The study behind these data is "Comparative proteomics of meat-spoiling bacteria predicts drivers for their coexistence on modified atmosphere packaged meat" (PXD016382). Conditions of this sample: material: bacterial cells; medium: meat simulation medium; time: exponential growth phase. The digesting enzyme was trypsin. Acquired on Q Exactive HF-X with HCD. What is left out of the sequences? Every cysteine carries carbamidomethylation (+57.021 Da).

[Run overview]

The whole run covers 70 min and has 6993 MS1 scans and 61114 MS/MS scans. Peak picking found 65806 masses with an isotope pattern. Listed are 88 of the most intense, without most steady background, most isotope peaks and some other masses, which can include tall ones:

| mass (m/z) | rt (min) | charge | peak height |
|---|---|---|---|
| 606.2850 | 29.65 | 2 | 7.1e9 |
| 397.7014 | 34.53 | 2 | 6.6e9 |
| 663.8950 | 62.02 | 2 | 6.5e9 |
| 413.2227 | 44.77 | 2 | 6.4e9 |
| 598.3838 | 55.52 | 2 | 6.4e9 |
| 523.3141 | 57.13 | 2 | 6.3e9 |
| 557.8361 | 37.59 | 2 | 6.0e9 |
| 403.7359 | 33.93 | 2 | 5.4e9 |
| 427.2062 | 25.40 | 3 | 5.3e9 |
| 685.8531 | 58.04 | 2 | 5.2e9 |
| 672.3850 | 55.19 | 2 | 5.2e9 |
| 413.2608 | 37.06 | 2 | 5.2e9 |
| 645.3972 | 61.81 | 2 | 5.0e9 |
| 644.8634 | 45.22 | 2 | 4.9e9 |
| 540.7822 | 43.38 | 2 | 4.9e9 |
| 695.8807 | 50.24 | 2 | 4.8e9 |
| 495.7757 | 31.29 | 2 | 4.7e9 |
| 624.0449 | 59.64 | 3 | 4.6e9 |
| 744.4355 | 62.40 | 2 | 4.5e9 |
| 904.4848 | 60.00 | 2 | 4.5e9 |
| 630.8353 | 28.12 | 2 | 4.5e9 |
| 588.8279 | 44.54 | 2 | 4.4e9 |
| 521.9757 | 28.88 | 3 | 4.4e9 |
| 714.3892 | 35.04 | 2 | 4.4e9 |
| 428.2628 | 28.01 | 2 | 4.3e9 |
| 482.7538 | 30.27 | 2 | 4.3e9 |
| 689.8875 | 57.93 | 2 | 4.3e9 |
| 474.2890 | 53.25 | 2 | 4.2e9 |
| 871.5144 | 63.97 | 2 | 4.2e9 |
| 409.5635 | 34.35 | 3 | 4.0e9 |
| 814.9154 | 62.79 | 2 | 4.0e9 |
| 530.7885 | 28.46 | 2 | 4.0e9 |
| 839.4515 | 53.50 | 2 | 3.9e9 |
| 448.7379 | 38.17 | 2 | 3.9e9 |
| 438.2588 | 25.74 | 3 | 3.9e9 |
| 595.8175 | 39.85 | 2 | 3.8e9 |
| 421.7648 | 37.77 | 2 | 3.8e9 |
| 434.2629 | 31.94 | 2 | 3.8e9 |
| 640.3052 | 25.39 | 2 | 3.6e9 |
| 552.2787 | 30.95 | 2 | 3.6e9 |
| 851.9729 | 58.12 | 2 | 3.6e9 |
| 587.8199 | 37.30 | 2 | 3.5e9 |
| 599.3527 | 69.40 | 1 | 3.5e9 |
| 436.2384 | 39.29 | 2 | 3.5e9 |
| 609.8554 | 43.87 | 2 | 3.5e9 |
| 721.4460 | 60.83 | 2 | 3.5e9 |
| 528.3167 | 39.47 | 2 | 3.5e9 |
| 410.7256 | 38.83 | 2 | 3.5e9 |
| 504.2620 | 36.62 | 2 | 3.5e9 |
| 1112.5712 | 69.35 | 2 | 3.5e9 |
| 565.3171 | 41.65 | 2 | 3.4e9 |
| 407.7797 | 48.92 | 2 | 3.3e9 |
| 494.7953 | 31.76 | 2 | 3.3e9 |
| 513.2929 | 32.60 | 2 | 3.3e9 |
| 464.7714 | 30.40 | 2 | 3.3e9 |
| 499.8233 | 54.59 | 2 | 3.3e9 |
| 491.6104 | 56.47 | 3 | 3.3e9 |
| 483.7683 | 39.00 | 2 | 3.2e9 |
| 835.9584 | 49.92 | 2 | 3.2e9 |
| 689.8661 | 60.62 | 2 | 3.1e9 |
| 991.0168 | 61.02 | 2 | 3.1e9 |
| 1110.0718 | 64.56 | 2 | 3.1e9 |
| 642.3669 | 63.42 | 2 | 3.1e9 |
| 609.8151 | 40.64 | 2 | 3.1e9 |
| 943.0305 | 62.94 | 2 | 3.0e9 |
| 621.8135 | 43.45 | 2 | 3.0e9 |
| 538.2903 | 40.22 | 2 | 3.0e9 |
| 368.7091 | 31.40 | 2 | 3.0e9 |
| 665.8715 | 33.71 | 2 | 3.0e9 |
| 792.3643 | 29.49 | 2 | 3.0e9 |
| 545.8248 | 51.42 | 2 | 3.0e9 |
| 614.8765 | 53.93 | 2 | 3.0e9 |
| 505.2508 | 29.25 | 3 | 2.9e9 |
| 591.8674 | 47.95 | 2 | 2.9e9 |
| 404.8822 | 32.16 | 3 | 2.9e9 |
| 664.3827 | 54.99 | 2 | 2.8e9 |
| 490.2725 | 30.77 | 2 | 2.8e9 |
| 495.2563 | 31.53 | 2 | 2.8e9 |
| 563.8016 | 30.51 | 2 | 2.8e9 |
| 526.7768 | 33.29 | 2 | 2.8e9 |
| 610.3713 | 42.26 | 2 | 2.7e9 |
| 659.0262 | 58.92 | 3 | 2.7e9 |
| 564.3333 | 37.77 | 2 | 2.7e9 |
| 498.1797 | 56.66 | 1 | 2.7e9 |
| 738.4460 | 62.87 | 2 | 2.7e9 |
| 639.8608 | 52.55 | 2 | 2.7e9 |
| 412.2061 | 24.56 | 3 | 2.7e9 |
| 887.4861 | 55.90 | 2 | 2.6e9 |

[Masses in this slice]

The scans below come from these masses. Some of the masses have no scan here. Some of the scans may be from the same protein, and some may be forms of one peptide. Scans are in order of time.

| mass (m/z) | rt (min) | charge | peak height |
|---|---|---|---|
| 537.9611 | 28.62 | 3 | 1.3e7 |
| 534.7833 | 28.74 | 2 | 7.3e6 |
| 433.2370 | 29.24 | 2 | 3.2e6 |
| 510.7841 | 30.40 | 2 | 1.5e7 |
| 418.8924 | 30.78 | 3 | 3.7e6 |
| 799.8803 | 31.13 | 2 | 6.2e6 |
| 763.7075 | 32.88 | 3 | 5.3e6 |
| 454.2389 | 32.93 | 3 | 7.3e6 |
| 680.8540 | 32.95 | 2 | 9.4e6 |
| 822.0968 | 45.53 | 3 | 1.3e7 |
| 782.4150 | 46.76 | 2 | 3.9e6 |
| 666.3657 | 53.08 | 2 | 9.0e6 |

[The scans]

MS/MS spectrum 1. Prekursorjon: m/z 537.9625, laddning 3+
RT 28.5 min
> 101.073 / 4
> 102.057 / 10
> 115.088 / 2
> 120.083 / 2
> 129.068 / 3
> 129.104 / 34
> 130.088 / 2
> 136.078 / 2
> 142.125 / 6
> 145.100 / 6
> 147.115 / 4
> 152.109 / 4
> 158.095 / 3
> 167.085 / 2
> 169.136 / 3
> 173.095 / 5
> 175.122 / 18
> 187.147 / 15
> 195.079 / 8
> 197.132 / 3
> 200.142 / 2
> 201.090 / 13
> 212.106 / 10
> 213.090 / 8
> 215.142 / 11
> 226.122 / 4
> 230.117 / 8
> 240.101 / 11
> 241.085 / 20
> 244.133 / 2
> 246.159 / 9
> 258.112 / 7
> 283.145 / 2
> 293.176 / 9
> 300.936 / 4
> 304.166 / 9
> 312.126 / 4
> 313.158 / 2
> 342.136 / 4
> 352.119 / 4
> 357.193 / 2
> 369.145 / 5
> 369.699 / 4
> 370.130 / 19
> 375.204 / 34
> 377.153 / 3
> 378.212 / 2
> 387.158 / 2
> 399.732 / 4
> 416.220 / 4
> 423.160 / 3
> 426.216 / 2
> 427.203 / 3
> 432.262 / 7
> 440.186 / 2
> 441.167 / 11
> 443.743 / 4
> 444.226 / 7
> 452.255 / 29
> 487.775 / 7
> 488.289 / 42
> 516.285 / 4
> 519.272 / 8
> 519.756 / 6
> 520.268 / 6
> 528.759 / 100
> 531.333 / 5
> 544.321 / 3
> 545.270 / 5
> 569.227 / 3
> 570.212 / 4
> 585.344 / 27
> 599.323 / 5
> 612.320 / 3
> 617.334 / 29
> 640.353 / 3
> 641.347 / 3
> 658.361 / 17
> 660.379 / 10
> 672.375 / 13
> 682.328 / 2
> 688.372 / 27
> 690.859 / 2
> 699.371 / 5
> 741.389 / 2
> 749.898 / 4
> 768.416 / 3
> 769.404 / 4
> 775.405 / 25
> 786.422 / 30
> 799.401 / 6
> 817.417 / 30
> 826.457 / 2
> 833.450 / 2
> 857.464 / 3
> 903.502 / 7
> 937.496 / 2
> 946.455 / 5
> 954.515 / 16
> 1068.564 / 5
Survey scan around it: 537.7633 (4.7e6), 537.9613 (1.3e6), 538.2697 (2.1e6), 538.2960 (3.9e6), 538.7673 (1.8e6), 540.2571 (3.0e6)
Candidates:
1. LTSNKNPANSPIEAR	0.99
Ion assignments: 102.057 (imm E), 158.095 (y1-NH3), 175.122 (y1), 187.147 (a2), 197.132 (b2-H2O), 215.142 (b2), 246.159 (y2), 283.145 (internal NPA), 293.176 (y5++), 357.193 (y3-H2O), 369.699 (b7-NH3++), 375.204 (y3), 378.212 (b7++), 416.220 (b4), 444.226 (internal SNKN), 488.289 (y4), 544.321 (b5), 585.344 (y5), 640.353 (b6-H2O), 658.361 (b6), 672.375 (y6), 690.859 (y13-NH3++), 699.371 (y13++), 749.898 (y14++), 768.416 (y7-H2O), 786.422 (y7), 826.457 (b8), 857.464 (y8), 937.496 (y9-NH3), 954.515 (y9), 1068.564 (y10)
Likely also present: QEEAELAER [z=2] - 258.112 (b2), 304.166 (y2), 387.158 (b3), 617.334 (y5), 688.372 (y6), 817.417 (y7), 946.455 (y8)

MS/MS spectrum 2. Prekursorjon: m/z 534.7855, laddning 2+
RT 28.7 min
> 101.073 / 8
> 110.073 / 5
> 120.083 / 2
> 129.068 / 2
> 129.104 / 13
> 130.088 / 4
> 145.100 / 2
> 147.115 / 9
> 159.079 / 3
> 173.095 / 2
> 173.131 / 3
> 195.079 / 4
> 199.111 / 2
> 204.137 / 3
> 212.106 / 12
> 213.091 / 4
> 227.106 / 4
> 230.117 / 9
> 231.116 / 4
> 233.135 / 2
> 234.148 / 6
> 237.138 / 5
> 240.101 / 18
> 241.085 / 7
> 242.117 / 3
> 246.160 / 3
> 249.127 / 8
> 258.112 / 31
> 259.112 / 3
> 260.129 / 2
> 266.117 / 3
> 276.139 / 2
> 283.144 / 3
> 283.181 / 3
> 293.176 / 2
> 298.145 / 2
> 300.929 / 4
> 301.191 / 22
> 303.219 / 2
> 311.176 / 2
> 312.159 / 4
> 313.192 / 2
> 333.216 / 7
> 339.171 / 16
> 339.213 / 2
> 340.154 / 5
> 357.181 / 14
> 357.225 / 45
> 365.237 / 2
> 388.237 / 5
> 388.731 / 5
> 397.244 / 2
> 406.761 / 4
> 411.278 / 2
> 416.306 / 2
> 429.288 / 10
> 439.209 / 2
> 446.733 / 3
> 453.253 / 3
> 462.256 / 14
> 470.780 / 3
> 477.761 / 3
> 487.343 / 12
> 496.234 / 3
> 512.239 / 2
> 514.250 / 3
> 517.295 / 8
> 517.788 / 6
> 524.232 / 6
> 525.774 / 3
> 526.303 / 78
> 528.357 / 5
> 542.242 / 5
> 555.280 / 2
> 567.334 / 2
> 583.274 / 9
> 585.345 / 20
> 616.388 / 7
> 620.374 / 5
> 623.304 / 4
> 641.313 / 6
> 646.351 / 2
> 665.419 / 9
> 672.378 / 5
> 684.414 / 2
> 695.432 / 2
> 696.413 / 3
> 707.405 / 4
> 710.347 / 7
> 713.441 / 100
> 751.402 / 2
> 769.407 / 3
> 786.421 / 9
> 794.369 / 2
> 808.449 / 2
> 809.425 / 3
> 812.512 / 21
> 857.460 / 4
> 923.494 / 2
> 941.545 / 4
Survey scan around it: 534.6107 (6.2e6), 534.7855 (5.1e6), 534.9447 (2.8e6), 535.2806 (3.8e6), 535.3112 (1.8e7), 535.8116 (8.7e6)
Compared with scan 1, this peptide measures about 543.31 Da lighter. Shared peaks include scan 1's y2, y5, y5++, y6, y7 and y8. Shifted by that mass: that scan's b8 to 283.144 (b3 here).
Candidates:
1. NPANSPIEAR	0.90
Ion assignments: 195.079 (b2-NH3), 212.106 (b2), 246.160 (y2), 266.117 (b3-NH3), 283.144 (b3), 293.176 (y5++), 477.761 (y9++), 525.774 (prec-H2O++), 567.334 (y5-H2O), 585.345 (y5), 672.378 (y6), 786.421 (y7), 857.460 (y8)

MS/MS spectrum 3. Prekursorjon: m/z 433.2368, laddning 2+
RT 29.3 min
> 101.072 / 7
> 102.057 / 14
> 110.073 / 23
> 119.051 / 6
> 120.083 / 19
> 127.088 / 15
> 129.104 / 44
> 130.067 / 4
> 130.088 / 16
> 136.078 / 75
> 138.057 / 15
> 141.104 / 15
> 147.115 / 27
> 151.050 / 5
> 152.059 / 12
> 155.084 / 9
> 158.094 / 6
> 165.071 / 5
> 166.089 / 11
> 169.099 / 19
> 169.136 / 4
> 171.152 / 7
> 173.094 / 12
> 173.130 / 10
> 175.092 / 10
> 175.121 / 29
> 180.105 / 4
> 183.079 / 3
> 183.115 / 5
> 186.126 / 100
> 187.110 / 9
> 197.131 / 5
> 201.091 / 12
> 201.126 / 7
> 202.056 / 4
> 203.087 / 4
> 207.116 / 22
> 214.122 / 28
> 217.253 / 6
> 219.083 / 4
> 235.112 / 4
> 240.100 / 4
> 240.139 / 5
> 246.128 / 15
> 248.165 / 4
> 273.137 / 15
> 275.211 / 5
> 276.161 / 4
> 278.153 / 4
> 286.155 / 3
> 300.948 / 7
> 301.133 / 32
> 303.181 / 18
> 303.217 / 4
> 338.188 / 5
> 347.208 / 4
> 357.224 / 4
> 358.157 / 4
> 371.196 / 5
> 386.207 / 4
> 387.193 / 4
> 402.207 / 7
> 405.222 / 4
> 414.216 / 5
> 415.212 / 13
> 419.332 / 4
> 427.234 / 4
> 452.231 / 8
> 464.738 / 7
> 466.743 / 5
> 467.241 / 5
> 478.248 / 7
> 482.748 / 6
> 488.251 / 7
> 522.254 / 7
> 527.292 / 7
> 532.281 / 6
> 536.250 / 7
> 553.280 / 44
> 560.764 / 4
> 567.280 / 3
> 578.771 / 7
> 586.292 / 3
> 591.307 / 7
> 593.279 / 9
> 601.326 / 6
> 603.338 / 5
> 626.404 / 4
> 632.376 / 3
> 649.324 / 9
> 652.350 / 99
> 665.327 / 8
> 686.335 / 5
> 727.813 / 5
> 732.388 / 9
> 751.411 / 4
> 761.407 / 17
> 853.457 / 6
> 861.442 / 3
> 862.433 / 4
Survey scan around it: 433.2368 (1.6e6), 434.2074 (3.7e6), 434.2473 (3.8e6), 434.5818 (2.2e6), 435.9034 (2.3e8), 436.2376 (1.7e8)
Candidates:
1. NVVTNYR	0.99
Ion assignments: 136.078 (imm Y), 158.094 (y1-NH3), 175.121 (y1), 186.126 (a2), 214.122 (b2), 338.188 (y2), 452.231 (y3), 536.250 (y4-NH3), 553.280 (y4), 652.350 (y5)

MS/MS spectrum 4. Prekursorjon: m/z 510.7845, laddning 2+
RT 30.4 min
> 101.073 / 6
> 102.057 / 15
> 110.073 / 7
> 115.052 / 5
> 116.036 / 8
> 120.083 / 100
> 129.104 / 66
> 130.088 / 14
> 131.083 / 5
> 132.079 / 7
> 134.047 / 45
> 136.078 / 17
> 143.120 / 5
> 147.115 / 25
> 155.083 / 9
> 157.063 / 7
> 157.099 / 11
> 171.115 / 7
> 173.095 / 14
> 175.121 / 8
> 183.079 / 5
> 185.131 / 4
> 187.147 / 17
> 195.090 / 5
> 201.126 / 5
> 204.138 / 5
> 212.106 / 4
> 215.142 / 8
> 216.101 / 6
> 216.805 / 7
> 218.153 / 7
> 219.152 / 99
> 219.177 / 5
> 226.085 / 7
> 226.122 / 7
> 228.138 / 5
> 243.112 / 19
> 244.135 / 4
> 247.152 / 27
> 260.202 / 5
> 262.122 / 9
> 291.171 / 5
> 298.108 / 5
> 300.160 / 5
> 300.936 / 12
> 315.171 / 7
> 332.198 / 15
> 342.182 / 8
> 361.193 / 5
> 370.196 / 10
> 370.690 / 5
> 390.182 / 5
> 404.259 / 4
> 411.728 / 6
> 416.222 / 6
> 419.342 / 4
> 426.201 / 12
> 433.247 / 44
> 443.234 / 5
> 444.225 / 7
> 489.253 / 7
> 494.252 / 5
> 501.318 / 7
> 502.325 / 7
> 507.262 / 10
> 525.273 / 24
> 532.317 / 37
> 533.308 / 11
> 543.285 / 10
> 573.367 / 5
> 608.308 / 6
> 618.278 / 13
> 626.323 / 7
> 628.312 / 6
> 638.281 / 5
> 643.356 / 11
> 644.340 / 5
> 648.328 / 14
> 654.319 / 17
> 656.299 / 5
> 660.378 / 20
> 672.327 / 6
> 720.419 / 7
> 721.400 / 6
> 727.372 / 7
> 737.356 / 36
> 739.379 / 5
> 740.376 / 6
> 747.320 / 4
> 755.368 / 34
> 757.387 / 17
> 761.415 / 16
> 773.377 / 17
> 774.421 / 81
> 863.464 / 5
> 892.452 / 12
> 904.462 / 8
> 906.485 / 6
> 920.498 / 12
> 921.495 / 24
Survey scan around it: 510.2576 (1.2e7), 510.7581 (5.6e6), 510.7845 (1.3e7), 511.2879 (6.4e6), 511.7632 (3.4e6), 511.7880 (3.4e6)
Candidates:
1. VFNQVTNAK	0.99
Ion assignments: 101.073 (imm Q), 120.083 (imm F), 129.104 (y1-H2O), 130.088 (y1-NH3), 147.115 (y1), 201.126 (y2-NH3), 218.153 (y2), 219.152 (a2), 315.171 (y3-NH3), 332.198 (y3), 342.182 (internal NQV), 361.193 (b3), 390.182 (internal FNQ), 416.222 (y4-NH3), 433.247 (y4), 443.234 (internal NQVT), 489.253 (b4), 532.317 (y5), 643.356 (y6-NH3), 660.378 (y6), 774.421 (y7), 904.462 (y8-NH3), 921.495 (y8)

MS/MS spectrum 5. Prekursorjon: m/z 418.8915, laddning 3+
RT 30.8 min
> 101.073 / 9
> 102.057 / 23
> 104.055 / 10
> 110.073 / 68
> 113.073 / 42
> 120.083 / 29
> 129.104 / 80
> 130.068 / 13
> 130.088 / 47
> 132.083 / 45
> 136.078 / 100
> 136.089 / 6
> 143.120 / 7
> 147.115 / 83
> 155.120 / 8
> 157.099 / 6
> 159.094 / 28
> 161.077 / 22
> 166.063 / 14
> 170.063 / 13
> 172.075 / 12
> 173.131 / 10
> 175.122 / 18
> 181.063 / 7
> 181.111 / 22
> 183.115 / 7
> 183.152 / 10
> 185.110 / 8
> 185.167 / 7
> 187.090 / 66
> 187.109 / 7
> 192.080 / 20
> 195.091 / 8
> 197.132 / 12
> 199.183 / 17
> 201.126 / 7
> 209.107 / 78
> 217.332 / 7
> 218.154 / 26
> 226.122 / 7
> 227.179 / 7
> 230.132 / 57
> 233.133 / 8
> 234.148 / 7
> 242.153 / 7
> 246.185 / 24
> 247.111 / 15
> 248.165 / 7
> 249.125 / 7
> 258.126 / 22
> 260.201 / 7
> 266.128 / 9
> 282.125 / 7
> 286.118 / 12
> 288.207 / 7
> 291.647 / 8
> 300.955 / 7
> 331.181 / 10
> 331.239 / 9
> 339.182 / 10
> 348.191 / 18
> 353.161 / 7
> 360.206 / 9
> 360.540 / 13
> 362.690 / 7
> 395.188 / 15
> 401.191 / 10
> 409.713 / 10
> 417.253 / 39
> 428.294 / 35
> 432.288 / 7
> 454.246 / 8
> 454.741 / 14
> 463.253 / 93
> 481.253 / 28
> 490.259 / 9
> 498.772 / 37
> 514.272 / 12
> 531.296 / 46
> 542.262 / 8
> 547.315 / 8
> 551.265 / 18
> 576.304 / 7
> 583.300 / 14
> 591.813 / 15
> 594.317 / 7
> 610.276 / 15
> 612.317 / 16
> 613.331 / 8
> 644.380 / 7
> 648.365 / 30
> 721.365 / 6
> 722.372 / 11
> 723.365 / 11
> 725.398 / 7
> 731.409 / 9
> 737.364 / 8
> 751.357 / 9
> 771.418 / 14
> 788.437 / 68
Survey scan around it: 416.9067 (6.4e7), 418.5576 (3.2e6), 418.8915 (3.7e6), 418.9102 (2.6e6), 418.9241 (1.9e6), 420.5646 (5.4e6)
Candidates:
1. AWAHGSLNGNVK isolated at M+1	0.99
Ion assignments: 110.073 (imm H), 129.104 (y1-H2O), 130.088 (y1-NH3), 147.115 (y1), 159.094 (imm W), 230.132 (a2), 246.185 (y2), 258.126 (b2), 266.128 (internal AHG), 282.125 (internal HGS), 286.118 (internal NGN), 353.161 (internal AHGS), 395.188 (internal WAH), 417.253 (y4), 454.246 (y9-H2O++), 454.741 (y9-NH3++), 463.253 (y9++), 490.259 (y10-NH3++), 498.772 (y10++), 514.272 (y5-NH3), 531.296 (y5), 583.300 (y11-NH3++), 591.813 (y11++), 610.276 (b6), 644.380 (y6), 723.365 (b7), 731.409 (y7), 771.418 (y8-NH3), 788.437 (y8)

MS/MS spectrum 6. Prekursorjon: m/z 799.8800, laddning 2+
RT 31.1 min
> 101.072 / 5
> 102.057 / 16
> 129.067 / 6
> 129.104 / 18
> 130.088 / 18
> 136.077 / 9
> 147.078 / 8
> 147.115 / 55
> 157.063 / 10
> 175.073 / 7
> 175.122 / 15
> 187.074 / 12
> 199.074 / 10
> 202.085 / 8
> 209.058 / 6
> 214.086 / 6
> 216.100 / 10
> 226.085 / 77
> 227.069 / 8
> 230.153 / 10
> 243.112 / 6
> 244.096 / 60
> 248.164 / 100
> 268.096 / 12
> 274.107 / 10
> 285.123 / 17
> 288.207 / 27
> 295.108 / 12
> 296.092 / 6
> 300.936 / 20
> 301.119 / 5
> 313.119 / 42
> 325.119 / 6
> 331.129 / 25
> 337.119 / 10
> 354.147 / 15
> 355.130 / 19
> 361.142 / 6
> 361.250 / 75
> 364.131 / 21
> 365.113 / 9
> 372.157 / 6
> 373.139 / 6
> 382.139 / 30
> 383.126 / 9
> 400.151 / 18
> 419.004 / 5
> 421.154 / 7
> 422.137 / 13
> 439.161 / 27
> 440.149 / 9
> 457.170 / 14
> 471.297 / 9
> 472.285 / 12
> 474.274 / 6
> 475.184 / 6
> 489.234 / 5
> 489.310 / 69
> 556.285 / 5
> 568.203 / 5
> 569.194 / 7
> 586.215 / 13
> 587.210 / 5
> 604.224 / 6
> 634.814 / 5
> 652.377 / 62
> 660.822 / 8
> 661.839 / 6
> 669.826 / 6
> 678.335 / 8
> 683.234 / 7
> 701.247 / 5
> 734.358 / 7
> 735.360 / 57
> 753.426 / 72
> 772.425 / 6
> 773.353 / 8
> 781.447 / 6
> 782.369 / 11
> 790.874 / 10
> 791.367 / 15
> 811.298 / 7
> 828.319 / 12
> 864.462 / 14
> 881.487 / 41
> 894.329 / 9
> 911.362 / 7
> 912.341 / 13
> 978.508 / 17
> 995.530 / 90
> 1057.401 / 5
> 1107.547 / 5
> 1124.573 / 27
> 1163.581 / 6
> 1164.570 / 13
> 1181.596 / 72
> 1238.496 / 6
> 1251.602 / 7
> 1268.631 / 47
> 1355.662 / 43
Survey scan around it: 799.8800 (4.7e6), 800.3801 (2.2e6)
Candidates:
1. ENSSGENQTYQLTK	0.99
Ion assignments: 101.072 (imm Q), 102.057 (a1), 129.104 (y1-H2O), 130.088 (y1-NH3), 136.077 (imm Y), 147.078 (internal SS-CO), 147.115 (y1), 157.063 (internal SS-H2O), 175.073 (internal SS), 187.074 (internal GE), 202.085 (internal NS), 216.100 (a2), 226.085 (b2-H2O), 227.069 (b2-NH3), 230.153 (y2-H2O), 243.112 (internal NQ), 244.096 (b2), 248.164 (y2), 274.107 (internal SGE), 301.119 (internal GEN), 313.119 (b3-H2O), 331.129 (b3), 354.147 (internal ENQ-H2O), 361.142 (internal SSGE), 361.250 (y3), 372.157 (internal ENQ), 400.151 (b4-H2O), 457.170 (b5-H2O), 471.297 (y4-H2O), 472.285 (y4-NH3), 475.184 (b5), 489.310 (y4), 586.215 (b6-H2O), 604.224 (b6), 634.814 (y11++), 652.377 (y5), 669.826 (y12-NH3++), 678.335 (y12++), 701.247 (b7-NH3), 735.360 (y13++), 753.426 (y6), 790.874 (prec-H2O++), 791.367 (prec-NH3++), 828.319 (b8-H2O), 864.462 (y7-NH3), 881.487 (y7), 978.508 (y8-NH3), 995.530 (y8), 1107.547 (y9-NH3), 1124.573 (y9), 1163.581 (y10-H2O), 1164.570 (y10-NH3), 1181.596 (y10), 1251.602 (y11-NH3), 1268.631 (y11), 1355.662 (y12)

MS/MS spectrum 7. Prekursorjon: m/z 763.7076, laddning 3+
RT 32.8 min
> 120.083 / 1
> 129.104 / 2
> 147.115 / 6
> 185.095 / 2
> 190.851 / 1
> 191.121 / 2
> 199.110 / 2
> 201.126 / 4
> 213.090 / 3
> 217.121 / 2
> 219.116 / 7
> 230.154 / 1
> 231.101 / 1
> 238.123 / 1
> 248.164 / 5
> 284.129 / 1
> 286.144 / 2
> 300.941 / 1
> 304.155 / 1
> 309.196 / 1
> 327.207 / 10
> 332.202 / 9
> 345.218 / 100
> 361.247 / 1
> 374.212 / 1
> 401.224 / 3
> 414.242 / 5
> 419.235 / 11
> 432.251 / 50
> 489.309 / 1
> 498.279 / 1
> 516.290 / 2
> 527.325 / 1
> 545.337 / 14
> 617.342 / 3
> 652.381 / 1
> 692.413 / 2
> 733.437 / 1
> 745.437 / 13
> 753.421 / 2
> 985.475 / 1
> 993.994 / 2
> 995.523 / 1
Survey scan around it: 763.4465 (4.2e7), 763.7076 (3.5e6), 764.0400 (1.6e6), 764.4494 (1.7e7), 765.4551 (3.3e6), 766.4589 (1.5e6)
Candidates:
1. ETAPYKENSSGENQTYQLTK isolated at M+1	0.90
Ion assignments: 129.104 (y1-H2O), 147.115 (y1), 213.090 (b2-H2O), 230.154 (y2-H2O), 231.101 (b2), 248.164 (y2), 284.129 (b3-H2O), 361.247 (y3), 489.309 (y4), 652.381 (y5), 753.421 (y6), 985.475 (y17-NH3++), 993.994 (y17++), 995.523 (y8)

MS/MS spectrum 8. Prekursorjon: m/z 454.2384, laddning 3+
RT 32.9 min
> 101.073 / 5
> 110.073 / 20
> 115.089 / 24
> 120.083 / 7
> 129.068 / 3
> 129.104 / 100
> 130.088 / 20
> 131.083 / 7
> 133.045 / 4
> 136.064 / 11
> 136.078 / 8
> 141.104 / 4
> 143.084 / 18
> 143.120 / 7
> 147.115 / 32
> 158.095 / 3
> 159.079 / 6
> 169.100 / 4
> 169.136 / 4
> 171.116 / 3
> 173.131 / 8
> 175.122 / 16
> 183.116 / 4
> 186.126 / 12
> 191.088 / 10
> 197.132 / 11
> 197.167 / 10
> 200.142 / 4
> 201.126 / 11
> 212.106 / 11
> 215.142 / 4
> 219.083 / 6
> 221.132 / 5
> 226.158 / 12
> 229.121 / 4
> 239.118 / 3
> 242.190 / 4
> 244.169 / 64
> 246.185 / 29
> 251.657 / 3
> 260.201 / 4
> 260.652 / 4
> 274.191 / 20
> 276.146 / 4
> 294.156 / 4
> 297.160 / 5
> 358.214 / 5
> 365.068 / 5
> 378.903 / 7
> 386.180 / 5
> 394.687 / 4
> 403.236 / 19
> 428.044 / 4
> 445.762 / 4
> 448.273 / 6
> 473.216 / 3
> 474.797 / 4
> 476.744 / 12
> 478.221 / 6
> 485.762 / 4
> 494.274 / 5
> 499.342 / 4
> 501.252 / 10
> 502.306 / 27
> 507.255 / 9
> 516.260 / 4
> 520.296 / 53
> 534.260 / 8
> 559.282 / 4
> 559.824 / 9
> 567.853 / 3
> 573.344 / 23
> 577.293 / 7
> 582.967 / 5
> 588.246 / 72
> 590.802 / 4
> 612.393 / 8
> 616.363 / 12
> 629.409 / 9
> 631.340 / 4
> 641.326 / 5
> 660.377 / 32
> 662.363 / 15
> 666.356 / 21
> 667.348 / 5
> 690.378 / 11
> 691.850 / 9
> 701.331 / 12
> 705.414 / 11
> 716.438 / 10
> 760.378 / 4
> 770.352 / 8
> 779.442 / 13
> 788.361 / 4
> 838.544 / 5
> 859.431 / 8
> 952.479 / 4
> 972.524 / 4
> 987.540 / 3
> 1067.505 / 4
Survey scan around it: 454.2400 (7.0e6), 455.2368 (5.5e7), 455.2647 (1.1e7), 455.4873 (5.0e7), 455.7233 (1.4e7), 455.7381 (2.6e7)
Candidates:
1. RNDSDISAVEVR	0.99
Ion assignments: 158.095 (y1-NH3), 175.122 (y1), 251.657 (y4++), 274.191 (y2), 386.180 (b3), 394.687 (b7++), 403.236 (y3), 473.216 (b4), 502.306 (y4), 573.344 (y5), 588.246 (b5), 660.377 (y6), 701.331 (b6), 770.352 (b7-H2O), 788.361 (b7)

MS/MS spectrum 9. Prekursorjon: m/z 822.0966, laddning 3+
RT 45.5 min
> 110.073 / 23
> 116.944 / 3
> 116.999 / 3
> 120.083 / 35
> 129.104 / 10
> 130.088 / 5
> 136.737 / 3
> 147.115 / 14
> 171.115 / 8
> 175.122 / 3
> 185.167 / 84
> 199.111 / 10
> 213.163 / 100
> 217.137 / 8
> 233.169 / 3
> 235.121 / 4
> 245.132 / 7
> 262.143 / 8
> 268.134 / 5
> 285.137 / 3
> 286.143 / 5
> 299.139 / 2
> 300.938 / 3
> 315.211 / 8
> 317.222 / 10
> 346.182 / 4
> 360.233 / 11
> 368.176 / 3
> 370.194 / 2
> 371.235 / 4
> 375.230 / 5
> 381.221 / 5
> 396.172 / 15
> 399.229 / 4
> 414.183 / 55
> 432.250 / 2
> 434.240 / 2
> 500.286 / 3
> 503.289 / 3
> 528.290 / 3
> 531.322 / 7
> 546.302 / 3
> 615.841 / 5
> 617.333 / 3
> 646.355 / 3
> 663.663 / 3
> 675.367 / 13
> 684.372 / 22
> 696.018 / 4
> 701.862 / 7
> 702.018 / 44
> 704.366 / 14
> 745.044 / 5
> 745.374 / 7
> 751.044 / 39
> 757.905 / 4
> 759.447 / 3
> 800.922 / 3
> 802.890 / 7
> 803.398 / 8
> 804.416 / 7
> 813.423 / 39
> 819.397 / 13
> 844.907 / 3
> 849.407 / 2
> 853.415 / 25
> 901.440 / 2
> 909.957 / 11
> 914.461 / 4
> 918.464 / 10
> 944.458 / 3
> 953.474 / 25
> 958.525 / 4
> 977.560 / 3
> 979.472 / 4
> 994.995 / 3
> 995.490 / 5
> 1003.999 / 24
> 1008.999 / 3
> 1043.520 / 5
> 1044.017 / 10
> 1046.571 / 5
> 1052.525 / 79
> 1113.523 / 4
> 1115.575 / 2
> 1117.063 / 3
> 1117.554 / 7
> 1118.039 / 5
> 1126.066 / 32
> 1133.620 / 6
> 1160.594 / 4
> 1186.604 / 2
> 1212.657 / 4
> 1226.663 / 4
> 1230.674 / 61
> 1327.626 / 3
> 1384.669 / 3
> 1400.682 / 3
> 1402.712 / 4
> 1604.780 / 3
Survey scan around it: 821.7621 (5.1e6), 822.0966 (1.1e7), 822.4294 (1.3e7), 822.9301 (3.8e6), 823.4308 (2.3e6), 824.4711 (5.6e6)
Candidates:
1. VIFPTSITSDNQNKVDSNQLDK isolated at M+1	0.99
Ion assignments: 120.083 (imm F), 129.104 (y1-H2O), 130.088 (y1-NH3), 147.115 (y1), 171.115 (internal PT-CO), 185.167 (a2), 199.111 (internal PT), 213.163 (b2), 217.137 (internal FP-CO), 245.132 (internal FP), 262.143 (y2), 268.134 (internal PTS-H2O), 286.143 (internal PTS), 346.182 (internal FPT), 360.233 (b3), 375.230 (y3), 399.229 (internal PTSI), 503.289 (y4), 617.333 (y5), 701.862 (y12++), 702.018 (y19+++), 704.366 (y6), 751.044 (y20+++), 802.890 (y14++), 803.398 (y14++ 13C), 819.397 (y7), 844.907 (y15-NH3++), 853.415 (y15++), 901.440 (y8-NH3), 909.957 (y16++), 918.464 (y8), 953.474 (y17++), 994.995 (y18-H2O++), 995.490 (y18-NH3++), 1003.999 (y18++), 1043.520 (y19-H2O++), 1044.017 (y19-NH3++), 1046.571 (y9), 1052.525 (y19++), 1117.063 (y20-H2O++), 1117.554 (y20-NH3++), 1126.066 (y20++), 1400.682 (b13-NH3), 1402.712 (y12), 1604.780 (y14)

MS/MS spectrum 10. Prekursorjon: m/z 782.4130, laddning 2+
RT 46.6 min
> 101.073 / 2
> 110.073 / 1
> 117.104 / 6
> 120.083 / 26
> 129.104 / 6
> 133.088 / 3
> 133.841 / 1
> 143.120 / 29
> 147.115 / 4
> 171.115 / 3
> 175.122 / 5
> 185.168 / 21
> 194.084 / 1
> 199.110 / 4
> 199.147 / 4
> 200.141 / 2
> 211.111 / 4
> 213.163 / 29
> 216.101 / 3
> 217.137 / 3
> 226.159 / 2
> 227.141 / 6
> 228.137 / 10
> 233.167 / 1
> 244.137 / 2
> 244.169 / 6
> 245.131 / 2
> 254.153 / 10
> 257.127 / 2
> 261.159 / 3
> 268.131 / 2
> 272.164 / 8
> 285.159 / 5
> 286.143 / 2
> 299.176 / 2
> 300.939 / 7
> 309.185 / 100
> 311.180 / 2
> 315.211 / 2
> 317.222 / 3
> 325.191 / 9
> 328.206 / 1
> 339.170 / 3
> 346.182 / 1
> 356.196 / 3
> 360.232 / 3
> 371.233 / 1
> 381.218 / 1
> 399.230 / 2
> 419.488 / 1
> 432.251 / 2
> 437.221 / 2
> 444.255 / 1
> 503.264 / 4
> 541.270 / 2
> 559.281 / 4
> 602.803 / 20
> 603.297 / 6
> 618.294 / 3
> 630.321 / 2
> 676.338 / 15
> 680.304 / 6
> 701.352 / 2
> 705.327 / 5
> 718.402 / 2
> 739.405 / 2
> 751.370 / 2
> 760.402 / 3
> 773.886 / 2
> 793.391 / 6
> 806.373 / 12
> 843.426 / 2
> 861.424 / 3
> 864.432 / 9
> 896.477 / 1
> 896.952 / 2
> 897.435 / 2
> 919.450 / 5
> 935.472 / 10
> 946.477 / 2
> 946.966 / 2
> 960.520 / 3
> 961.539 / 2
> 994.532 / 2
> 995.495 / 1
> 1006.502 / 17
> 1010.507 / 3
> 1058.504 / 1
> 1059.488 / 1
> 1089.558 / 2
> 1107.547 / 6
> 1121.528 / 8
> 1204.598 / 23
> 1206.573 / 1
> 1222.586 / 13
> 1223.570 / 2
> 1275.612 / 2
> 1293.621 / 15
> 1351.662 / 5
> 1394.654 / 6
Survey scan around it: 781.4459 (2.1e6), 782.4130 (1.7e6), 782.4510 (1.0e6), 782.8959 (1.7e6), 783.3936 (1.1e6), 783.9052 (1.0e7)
Candidates:
1. VIFPTSITSDNQNK	0.99
Ion assignments: 101.073 (imm Q), 120.083 (imm F), 129.104 (y1-H2O), 147.115 (y1), 185.168 (a2), 213.163 (b2), 261.159 (y2), 268.131 (internal PTS-H2O), 286.143 (internal PTS), 346.182 (internal FPT), 360.232 (b3), 399.230 (internal PTSI), 503.264 (y4), 602.803 (y11++), 618.294 (y5), 676.338 (y12++), 705.327 (y6), 806.373 (y7), 1006.502 (y9), 1107.547 (y10), 1204.598 (y11), 1351.662 (y12)

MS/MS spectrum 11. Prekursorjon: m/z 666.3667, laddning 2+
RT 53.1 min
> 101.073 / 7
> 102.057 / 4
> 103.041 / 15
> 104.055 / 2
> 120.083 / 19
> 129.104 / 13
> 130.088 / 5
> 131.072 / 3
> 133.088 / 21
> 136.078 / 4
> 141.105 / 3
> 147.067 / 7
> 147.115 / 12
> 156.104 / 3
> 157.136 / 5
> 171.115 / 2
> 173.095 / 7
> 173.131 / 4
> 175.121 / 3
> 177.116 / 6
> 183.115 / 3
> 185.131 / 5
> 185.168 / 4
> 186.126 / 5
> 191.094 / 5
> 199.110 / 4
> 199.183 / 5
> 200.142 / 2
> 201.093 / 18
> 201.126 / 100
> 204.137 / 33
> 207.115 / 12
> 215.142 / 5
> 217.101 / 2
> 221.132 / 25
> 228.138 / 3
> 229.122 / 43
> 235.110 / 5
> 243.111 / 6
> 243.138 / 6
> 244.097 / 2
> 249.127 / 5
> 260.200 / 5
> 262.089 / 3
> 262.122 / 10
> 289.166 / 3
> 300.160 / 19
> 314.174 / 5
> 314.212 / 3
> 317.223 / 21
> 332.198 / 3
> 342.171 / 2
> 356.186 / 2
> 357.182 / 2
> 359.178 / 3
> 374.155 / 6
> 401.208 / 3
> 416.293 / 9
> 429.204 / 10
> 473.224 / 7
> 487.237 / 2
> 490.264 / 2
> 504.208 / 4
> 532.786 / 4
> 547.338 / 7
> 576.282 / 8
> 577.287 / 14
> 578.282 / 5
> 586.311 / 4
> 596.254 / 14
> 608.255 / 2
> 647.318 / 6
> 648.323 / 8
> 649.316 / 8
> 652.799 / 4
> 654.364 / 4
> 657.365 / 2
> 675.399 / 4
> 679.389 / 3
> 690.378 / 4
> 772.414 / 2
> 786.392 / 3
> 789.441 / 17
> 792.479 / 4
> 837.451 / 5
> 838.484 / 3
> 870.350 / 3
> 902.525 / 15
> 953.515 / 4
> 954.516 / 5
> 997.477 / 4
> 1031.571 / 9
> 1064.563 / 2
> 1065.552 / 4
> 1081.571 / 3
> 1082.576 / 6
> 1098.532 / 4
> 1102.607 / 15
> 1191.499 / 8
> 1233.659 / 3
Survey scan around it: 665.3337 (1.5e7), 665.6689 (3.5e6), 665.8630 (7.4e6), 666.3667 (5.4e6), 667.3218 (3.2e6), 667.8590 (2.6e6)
Candidates:
1. DIAELNQMVIGK isolated at M+1	0.99
Ion assignments: 101.073 (imm Q), 102.057 (imm E), 104.055 (imm M), 129.104 (y1-H2O), 130.088 (y1-NH3), 147.115 (y1), 157.136 (internal IA-CO), 171.115 (internal IG), 185.131 (internal IA), 186.126 (y2-H2O), 200.142 (internal LN-CO), 201.126 (a2), 204.137 (y2), 215.142 (internal EL-CO), 228.138 (internal LN), 229.122 (b2), 243.111 (internal NQ), 243.138 (internal EL), 300.160 (b3), 314.174 (internal IAE), 317.223 (y3), 357.182 (internal ELN), 359.178 (internal QMV), 374.155 (internal NQM), 401.208 (a4), 416.293 (y4), 429.204 (b4), 473.224 (internal NQMV), 487.237 (internal LNQM), 547.338 (y5), 675.399 (y6), 772.414 (y7-NH3), 789.441 (y7), 902.525 (y8), 997.477 (b9-NH3), 1031.571 (y9), 1102.607 (y10)

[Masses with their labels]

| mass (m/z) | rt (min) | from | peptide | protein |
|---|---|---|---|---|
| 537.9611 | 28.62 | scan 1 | LTSNKNPANSPIEAR | DUF2207 domain-containing protein (A0A7Z8CX30) |
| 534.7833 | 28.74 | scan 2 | NPANSPIEAR | DUF2207 domain-containing protein (A0A7Z8CX30) |
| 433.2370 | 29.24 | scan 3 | NVVTNYR | DUF2207 domain-containing protein (A0A7Z8CX30) |
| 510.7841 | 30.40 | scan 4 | VFNQVTNAK | DUF2207 domain-containing protein (A0A7Z8CX30) |
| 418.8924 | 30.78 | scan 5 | AWAHGSLNGNVK isolated at M+1 | DUF2207 domain-containing protein (A0A7Z8CX30) |
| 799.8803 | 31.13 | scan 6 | ENSSGENQTYQLTK | DUF2207 domain-containing protein (A0A7Z8CX30) |
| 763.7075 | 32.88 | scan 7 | ETAPYKENSSGENQTYQLTK isolated at M+1 | DUF2207 domain-containing protein (A0A7Z8CX30) |
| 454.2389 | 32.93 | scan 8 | RNDSDISAVEVR | DUF2207 domain-containing protein (A0A7Z8CX30) |
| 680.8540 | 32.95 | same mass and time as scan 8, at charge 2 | RNDSDISAVEVR | DUF2207 domain-containing protein (A0A7Z8CX30) |
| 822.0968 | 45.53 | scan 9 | VIFPTSITSDNQNKVDSNQLDK isolated at M+1 | DUF2207 domain-containing protein (A0A7Z8CX30) |
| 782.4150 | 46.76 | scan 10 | VIFPTSITSDNQNK | DUF2207 domain-containing protein (A0A7Z8CX30) |
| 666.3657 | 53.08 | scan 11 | DIAELNQMVIGK isolated at M+1 | DUF2207 domain-containing protein (A0A7Z8CX30) |

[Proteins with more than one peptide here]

- Scans 1, 2, 3, 4, 5, 6, 7, 8, 9, 10 and 11: 11 peptides of DUF2207 domain-containing protein (CKN69_09655, A0A7Z8CX30). These scans cover residues 72-83, 91-110, 119-127, 138-156, 182-193 and 202-238 of its 624 residues.